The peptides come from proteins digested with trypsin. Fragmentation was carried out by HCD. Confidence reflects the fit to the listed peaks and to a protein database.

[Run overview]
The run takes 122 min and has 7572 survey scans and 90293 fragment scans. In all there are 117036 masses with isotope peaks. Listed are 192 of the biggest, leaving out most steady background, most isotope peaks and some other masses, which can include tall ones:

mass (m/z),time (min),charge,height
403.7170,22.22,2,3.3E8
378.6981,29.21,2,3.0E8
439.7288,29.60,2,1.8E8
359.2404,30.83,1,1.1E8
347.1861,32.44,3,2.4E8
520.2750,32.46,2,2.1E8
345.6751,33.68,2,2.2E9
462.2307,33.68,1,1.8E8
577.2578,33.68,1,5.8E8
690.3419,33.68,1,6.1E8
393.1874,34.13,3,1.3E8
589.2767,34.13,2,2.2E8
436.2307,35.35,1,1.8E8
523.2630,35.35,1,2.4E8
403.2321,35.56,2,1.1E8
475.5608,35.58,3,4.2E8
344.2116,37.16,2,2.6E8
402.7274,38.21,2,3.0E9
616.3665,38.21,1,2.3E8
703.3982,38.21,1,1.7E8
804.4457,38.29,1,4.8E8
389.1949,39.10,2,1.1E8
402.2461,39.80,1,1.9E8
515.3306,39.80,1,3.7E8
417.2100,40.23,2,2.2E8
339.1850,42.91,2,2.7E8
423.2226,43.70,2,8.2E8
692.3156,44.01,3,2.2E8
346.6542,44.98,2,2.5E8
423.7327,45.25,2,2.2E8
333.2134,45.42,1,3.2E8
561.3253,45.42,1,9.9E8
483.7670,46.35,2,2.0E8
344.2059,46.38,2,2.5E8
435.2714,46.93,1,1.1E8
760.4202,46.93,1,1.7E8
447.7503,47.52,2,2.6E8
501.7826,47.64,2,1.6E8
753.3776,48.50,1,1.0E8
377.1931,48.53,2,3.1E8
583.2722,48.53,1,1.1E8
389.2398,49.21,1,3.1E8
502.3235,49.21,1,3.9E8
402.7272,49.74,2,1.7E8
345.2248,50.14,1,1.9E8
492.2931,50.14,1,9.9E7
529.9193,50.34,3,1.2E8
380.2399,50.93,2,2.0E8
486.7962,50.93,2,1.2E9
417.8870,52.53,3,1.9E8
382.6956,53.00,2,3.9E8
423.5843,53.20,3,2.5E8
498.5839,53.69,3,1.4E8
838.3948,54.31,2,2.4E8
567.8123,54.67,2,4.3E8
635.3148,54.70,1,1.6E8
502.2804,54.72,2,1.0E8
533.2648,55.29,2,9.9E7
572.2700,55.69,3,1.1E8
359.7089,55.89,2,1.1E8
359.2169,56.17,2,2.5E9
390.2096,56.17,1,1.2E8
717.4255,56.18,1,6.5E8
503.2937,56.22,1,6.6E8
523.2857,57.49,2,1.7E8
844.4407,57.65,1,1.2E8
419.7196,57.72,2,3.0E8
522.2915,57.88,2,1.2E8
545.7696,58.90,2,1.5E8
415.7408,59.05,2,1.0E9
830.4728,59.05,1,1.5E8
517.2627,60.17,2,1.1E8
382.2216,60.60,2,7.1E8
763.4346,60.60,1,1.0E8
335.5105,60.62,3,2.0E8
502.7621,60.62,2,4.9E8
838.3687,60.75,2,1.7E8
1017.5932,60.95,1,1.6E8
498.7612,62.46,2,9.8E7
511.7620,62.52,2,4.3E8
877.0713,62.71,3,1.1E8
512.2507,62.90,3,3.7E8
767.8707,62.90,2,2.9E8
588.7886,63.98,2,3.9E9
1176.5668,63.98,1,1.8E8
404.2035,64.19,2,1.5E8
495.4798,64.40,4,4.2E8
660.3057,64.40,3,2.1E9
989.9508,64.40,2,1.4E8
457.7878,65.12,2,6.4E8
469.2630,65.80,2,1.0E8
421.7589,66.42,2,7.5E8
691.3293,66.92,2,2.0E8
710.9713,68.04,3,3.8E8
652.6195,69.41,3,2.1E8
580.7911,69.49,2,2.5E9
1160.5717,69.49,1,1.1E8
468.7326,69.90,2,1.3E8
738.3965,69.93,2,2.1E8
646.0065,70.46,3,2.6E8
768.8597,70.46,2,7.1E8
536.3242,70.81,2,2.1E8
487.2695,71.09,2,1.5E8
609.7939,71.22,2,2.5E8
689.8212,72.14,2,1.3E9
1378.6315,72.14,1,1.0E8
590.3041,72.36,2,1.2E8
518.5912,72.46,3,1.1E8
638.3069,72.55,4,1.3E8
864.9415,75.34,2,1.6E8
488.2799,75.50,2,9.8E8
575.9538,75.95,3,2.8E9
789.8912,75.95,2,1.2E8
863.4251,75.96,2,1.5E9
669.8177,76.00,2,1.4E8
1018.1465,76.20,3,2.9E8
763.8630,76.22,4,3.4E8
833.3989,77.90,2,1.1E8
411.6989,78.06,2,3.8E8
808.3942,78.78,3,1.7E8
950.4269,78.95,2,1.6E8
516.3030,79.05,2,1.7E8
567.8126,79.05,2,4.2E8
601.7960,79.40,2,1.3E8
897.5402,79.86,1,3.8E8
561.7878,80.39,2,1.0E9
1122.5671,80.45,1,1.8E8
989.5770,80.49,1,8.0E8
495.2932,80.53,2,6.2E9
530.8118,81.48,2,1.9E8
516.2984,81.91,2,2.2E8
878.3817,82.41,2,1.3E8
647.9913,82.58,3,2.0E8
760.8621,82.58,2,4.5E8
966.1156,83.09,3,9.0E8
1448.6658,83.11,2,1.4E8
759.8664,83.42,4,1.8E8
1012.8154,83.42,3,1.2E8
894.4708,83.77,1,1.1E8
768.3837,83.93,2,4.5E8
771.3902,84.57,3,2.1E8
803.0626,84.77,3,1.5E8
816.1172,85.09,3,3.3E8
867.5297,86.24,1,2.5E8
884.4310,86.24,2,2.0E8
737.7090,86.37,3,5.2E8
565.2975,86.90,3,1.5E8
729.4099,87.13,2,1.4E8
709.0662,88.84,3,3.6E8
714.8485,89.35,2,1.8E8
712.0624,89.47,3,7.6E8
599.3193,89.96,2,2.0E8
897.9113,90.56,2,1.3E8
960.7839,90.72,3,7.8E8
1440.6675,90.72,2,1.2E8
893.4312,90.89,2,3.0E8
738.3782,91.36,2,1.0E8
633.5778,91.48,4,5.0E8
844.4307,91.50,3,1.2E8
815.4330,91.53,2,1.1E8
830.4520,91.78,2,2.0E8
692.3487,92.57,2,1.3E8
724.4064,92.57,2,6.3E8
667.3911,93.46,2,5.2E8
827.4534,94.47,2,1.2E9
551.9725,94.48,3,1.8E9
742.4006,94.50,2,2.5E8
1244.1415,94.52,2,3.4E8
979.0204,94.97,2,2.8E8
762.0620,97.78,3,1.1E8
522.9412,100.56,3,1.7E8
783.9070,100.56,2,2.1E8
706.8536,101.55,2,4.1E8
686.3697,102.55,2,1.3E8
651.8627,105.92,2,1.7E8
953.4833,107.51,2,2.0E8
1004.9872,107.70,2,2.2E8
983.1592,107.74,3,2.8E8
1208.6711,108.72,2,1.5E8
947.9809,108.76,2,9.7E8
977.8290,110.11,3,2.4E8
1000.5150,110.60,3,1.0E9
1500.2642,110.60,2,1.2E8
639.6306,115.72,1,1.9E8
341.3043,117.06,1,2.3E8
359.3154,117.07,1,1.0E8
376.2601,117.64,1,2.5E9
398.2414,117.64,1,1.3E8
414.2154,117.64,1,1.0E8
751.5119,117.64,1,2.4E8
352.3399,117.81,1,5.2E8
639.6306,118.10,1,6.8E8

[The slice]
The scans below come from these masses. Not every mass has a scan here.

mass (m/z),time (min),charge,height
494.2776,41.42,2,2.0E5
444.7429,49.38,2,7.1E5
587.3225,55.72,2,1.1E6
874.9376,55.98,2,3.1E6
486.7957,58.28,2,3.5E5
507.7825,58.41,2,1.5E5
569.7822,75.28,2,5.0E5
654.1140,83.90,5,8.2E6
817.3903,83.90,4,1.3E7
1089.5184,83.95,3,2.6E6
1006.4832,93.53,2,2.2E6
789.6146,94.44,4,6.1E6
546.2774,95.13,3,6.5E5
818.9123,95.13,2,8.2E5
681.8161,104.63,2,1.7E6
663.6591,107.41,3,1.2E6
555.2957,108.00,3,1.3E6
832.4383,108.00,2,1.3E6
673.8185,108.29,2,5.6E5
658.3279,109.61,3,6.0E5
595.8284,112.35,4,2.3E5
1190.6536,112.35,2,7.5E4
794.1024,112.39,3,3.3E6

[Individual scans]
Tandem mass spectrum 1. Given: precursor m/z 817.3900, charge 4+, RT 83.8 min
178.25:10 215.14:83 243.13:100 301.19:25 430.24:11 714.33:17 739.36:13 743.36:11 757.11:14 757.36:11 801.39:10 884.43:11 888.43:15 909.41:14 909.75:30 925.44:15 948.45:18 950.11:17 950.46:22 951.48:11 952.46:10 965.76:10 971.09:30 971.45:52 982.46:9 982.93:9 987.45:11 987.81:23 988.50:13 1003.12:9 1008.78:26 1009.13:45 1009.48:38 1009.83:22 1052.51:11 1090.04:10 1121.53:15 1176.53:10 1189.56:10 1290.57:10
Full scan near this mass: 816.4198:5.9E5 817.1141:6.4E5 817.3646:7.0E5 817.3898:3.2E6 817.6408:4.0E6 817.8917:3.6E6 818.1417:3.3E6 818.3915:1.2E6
Candidate sequences:
1) LELGQGQYHSIEHYALHDNIM(+15.99)EEIEGPK (prob. 0.90)
Peaks accounted for: b2 243.13, a2 215.14, b9-17 1009.48, y23^3 isotope 909.75, y3 301.19, y8 948.45, y12^2 714.33, y23^3 909.41, y8-64 884.43, y4 430.24, y20^2 1189.56, y11 1290.57, y7 801.39

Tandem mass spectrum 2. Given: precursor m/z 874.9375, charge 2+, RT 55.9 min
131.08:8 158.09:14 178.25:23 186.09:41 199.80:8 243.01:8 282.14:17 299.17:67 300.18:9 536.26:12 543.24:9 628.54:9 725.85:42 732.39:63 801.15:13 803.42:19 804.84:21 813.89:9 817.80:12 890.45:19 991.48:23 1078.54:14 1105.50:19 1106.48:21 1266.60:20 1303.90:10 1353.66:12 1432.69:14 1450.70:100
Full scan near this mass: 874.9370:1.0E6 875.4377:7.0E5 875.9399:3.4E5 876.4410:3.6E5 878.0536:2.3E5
Candidate sequences:
1) NALPSSTSTSAPVSSTNK (prob. 0.99)
Peaks accounted for: y15 1450.70, b3 299.17, y7 732.39, y15^2 725.85, b2 186.09, y13 1266.60, y9 890.45, y8 803.42, b3-17 282.14, a2 158.09, y11 1078.54, y15-18 1432.69, y5 536.26, y14 1353.66

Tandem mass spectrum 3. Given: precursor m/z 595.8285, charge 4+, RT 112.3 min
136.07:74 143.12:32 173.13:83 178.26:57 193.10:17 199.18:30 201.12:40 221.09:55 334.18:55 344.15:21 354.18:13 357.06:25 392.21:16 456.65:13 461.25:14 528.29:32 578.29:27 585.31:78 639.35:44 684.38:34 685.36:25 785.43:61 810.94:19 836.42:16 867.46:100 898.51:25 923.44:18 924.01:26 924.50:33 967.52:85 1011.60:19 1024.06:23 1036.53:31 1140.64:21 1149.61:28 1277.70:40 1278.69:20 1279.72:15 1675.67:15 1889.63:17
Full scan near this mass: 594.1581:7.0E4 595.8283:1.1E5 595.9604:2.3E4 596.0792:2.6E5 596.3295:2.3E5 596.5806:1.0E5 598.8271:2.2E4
Candidate sequences:
1) YGILSIDDLIHEIITVGPHFK (prob. 0.99)
Peaks accounted for: y15^2 867.46, y17^2 967.52, int LS-28 173.13, y5 585.31, immonium Y 136.07, y7 785.43, b3 334.18, b2 221.09, y11^2 639.35, int LS 201.12, y11 1277.70, y6 684.38, y4 528.29, y16^2 924.01, b12^2 685.36, y8 898.51, y18^2 1024.06, y10 1140.64, int IDD 344.15, y9 1011.60, a2 193.10

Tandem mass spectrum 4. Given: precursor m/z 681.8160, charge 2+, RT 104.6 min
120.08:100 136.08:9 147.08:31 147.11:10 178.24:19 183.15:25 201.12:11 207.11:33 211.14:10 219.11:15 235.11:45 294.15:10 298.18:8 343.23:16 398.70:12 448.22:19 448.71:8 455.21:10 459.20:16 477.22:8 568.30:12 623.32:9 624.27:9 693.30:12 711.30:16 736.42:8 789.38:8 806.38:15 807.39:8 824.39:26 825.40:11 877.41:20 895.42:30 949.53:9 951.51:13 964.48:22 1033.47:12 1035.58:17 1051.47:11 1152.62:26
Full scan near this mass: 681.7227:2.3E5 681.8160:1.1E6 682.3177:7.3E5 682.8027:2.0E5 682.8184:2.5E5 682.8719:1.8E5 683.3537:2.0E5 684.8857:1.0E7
Candidate sequences:
1) SFIEM(+15.99)SLASSFAG (prob. 0.99)
Peaks accounted for: immonium F 120.08, b2 235.11, a2 207.11, y2 147.08, b8 895.42, b7 824.39, b8-18 877.41, b6 711.30, int FA 219.11, b7-18 806.38, b6-18 693.30, int SL 201.12, b10-18 1051.47, y3 294.15, b5 624.27

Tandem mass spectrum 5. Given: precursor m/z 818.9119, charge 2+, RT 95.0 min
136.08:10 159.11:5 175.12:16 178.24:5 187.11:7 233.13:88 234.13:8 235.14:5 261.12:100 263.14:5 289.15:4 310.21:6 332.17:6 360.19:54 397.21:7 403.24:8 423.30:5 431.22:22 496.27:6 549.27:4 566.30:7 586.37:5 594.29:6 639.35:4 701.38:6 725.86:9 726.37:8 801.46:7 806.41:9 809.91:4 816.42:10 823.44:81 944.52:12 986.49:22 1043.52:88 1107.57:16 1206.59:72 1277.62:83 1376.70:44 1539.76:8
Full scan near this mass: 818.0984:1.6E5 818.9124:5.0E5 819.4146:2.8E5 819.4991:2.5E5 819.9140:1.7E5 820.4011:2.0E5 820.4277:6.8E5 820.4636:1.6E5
Candidate sequences:
1) PYVAYGYPSYSTIR (prob. 0.90)
Peaks accounted for: b2 261.12, y9 1043.52, a2 233.13, y11 1277.62, y7 823.44, y10 1206.59, b3 360.19, y12 1376.70, y8 986.49, b4 431.22, y1 175.12, immonium Y 136.08, y7-17 806.41, y13 1539.76, a4 403.24, y6 726.37, a5 566.30, b5 594.29, int YV-28 235.14, int YV 263.14, y5 639.35, precursor-18^2 809.91

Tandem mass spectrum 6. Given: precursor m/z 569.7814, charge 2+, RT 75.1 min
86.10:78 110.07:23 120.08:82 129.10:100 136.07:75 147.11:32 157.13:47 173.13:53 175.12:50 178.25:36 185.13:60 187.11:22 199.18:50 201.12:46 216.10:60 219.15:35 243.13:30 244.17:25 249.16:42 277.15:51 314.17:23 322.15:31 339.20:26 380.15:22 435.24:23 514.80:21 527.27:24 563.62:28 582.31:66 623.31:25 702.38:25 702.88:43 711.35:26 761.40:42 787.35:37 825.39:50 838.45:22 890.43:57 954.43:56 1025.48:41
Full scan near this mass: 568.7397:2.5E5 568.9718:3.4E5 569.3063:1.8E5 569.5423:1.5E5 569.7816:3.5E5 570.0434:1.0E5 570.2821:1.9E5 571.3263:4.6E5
Candidate sequences:
1) LAENEFLM(+15.99)R (prob. 0.99)
Peaks accounted for: immonium F 120.08, immonium L/I 86.10, y4 582.31, b2 185.13, y7-64 890.43, y7 954.43, y6 825.39, y1 175.12, a2 157.13, y6-64 761.40, y8 1025.48, y2 322.15, y5 711.35, b3 314.17, y3 435.24

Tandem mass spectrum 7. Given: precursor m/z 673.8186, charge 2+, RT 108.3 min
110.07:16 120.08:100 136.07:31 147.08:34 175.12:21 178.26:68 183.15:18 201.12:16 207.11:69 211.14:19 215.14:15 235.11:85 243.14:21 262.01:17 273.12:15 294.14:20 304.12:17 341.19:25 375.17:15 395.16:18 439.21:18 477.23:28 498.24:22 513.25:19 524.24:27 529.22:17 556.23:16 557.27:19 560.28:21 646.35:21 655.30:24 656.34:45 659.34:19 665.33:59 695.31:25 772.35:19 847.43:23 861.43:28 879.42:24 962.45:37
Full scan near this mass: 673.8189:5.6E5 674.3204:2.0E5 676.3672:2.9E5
Compared with scan 4, the neutral mass is about 15.99 Da lighter. Shared peaks include that scan's b2, y2 and y3. Moved by the same mass: scan 4's b6 to 695.31, b8 to 879.42.
Candidate sequences:
1) SFIEMSLASSFAG (prob. 0.99)
Peaks accounted for: immonium F 120.08, b2 235.11, a2 207.11, y2 147.08, b4 477.23, b6 695.31, b8 879.42, y3 294.14

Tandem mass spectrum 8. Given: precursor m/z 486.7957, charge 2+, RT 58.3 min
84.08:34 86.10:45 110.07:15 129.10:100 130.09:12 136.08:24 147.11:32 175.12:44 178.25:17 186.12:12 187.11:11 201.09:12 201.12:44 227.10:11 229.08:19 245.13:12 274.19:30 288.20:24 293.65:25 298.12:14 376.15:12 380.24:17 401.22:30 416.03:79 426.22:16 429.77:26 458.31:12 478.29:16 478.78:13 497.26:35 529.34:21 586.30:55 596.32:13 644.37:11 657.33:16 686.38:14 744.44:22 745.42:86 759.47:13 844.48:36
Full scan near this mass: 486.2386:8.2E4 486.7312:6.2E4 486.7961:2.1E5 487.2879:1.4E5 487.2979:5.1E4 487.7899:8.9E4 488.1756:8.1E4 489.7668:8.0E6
Candidate sequences:
1) KVTDALAVR (prob. 0.99)
Peaks accounted for: y7 745.42, immonium L/I 86.10, y1 175.12, y8 844.48, immonium K-17 84.08, y2 274.19, y5 529.34, precursor-17^2 478.29, y4 458.31, y6 644.37

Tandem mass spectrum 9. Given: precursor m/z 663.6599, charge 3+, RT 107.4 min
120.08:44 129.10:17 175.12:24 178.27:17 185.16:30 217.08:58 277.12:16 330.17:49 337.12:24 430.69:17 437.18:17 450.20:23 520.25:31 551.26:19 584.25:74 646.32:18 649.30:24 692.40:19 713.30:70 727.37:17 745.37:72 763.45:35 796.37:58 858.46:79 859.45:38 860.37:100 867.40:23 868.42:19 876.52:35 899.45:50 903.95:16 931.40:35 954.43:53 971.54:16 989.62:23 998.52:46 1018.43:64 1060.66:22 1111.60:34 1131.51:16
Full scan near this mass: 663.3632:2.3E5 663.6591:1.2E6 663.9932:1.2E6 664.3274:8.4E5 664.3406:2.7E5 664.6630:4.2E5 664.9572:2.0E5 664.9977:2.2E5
Candidate sequences:
1) AKSELSEILSAFEFM(+15.99)DR (prob. 0.99)
Peaks accounted for: y6 860.37, b8 858.46, y4 584.25, b7 745.37, y5 713.30, y8 1018.43, int SE 217.08, y6-64 796.37, y8-64 954.43, int SEL 330.17, immonium F 120.08, y7 931.40, b11-18 1111.60, y4-64 520.25, y1 175.12, y5-64 649.30, y7-64 867.40, b7-18 727.37, y6^2 430.69, y3 437.18, y9 1131.51, b9 971.54, int FE 277.12

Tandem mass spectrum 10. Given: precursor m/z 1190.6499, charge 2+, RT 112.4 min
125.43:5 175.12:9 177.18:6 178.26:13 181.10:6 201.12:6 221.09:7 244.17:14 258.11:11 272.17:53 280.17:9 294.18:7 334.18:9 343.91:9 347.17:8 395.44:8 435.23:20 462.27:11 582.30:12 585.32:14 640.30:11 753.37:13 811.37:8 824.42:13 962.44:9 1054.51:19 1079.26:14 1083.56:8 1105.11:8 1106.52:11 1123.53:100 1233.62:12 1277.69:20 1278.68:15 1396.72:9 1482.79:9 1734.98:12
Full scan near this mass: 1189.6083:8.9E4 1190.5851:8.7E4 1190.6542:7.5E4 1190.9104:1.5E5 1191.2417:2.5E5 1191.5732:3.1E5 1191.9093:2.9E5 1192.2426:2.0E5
Same neutral mass as scan 3, at another charge and at about the same time. Shared peaks include that scan's b2, b3, y5 and y11.
Candidate sequences:
1) YGILSIDDLIHEIITVGPHFK (prob. 0.90)
Peaks accounted for: y11 1277.69, y5 585.32, b3 334.18, b13 1482.79, y2 294.18, b2 221.09

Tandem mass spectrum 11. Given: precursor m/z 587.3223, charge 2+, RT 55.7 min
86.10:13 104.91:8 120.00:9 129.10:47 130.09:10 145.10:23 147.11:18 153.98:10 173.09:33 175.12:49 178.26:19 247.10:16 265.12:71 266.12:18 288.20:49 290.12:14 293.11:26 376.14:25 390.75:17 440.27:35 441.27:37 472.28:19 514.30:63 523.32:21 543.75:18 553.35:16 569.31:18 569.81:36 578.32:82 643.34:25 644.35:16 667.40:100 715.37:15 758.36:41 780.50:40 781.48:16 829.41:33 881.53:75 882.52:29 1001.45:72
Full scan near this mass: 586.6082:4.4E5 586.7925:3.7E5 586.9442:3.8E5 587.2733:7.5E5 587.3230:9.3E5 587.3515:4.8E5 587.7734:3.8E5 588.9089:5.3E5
Candidate sequences:
1) EYTINLHKR (prob. 0.50)
2) EYTINIHKR (prob. 0.50)
Fragments explained for the leading candidate: y5 667.40, precursor-18^2 578.32, y7 881.53, a2 265.12, y8-17^2 514.30, y1 175.12, y6 780.50, y7^2 441.27, y3 440.27, b2 293.11, y6^2 390.75, y4 553.35, immonium L/I 86.10

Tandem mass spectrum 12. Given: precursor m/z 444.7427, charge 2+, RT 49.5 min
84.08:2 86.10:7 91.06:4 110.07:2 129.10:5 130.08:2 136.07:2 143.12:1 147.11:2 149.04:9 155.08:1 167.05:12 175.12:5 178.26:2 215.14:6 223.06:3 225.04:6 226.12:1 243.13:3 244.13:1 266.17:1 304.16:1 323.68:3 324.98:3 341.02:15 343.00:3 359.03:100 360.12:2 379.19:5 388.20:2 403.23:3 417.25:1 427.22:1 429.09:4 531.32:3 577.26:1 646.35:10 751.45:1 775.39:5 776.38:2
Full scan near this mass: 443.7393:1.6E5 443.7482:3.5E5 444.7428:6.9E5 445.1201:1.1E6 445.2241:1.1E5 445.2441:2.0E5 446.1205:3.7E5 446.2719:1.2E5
Candidate sequences:
1) LEDKVER (prob. 0.99)
Peaks accounted for: y5 646.35, immonium L/I 86.10, a2 215.14, y1 175.12, y6-18^2 379.19, y6 775.39, b2 243.13, y5^2 323.68, y4 531.32, y3 403.23, immonium K-17 84.08, y6^2 388.20, y4^2 266.17, y2 304.16

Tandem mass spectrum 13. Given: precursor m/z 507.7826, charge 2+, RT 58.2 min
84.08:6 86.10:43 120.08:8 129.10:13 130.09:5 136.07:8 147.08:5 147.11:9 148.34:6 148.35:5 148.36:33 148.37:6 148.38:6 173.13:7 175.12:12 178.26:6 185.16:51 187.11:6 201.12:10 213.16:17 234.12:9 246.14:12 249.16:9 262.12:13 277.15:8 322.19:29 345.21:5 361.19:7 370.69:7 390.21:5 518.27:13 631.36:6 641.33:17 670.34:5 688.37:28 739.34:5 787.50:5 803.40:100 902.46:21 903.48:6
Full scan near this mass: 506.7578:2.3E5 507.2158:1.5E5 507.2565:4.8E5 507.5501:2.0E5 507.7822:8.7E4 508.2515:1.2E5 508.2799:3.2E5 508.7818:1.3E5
Candidate sequences: no peptide assigned

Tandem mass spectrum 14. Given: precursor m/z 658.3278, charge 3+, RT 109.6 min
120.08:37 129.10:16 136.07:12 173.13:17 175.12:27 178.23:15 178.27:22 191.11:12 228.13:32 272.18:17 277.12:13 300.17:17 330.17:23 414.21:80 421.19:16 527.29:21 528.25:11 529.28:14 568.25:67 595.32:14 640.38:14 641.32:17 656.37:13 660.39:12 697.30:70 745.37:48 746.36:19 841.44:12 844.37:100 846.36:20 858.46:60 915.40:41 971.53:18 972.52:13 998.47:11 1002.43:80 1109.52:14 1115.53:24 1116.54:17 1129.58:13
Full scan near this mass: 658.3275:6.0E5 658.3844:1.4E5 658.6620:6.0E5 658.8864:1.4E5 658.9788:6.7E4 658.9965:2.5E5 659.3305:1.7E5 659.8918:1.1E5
Against scan 9, this peptide measures about 16.00 Da lighter. Recurring here: that scan's b7, b8 and y1. Shifted by that mass: scan 9's y3 to 421.19, y4 to 568.25, y5 to 697.30, y6 to 844.37, y7 to 915.40.
Candidate sequences:
1) AKSELSEILSAFEFMDR (prob. 0.99)
Peaks accounted for: y6 844.37, y8 1002.43, y5 697.30, y4 568.25, b8 858.46, b7 745.37, y7 915.40, immonium F 120.08, y1 175.12, y9 1115.53, int SEL 330.17, y3 421.19, int FE 277.12, b8-17 841.44

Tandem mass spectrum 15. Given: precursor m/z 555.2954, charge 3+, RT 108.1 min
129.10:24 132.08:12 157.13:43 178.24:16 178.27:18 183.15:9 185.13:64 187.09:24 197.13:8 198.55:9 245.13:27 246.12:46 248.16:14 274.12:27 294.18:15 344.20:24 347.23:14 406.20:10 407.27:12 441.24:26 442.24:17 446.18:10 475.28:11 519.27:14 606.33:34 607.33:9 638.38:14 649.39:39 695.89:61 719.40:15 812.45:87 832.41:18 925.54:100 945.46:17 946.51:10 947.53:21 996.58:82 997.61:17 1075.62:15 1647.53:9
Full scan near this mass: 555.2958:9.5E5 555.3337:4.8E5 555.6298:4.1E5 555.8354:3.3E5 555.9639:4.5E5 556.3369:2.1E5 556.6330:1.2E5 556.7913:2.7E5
Candidate sequences:
1) SWDSLKDLIMQVTK (prob. 0.99)
Peaks accounted for: y12^2 695.89, a2 246.12, y5 606.33, b2 274.12, y1-18 129.10, y8 947.53, b8 945.46, y6 719.40, y9 1075.62, y2 248.16, y3 347.23, y11^2 638.38, y4 475.28

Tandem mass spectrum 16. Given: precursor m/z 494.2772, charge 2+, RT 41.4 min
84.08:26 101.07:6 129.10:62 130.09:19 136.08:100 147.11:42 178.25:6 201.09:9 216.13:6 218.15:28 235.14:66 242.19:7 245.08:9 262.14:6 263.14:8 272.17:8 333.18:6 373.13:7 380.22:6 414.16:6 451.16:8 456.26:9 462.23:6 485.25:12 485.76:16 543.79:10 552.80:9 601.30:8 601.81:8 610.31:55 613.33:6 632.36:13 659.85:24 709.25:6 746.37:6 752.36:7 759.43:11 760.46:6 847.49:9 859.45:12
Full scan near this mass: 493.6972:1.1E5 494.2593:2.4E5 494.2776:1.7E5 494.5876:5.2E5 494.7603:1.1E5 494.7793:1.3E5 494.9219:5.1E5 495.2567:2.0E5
Candidate sequences:
1) KLQQDIDK (prob. 0.99)
Peaks accounted for: y1-18 129.10, y1 147.11, immonium K-17 84.08, y1-17 130.09, precursor-17^2 485.76, y7 859.45, b2 242.19, immonium Q 101.07, b5 613.33, y2 262.14, y6 746.37

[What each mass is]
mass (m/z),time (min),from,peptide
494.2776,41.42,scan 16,KLQQDIDK
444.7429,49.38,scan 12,LEDKVER
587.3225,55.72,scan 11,EYTINLHKR (I or L uncertain)
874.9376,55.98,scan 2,NALPSSTSTSAPVSSTNK
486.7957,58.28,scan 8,KVTDALAVR
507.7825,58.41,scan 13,unassigned
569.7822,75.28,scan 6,LAENEFLM(+15.99)R
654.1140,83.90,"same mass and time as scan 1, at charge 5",LELGQGQYHSIEHYALHDNIM(+15.99)EEIEGPK
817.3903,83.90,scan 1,LELGQGQYHSIEHYALHDNIM(+15.99)EEIEGPK
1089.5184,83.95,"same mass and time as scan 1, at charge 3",LELGQGQYHSIEHYALHDNIM(+15.99)EEIEGPK
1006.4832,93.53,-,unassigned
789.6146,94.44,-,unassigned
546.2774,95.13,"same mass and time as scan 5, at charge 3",PYVAYGYPSYSTIR
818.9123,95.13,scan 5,PYVAYGYPSYSTIR
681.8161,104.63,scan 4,SFIEM(+15.99)SLASSFAG
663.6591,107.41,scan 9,AKSELSEILSAFEFM(+15.99)DR
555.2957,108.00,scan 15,SWDSLKDLIMQVTK
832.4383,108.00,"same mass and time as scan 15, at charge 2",SWDSLKDLIMQVTK
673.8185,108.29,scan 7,SFIEMSLASSFAG
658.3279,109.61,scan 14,AKSELSEILSAFEFMDR
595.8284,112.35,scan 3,YGILSIDDLIHEIITVGPHFK
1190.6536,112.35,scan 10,YGILSIDDLIHEIITVGPHFK
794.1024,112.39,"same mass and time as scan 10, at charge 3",YGILSIDDLIHEIITVGPHFK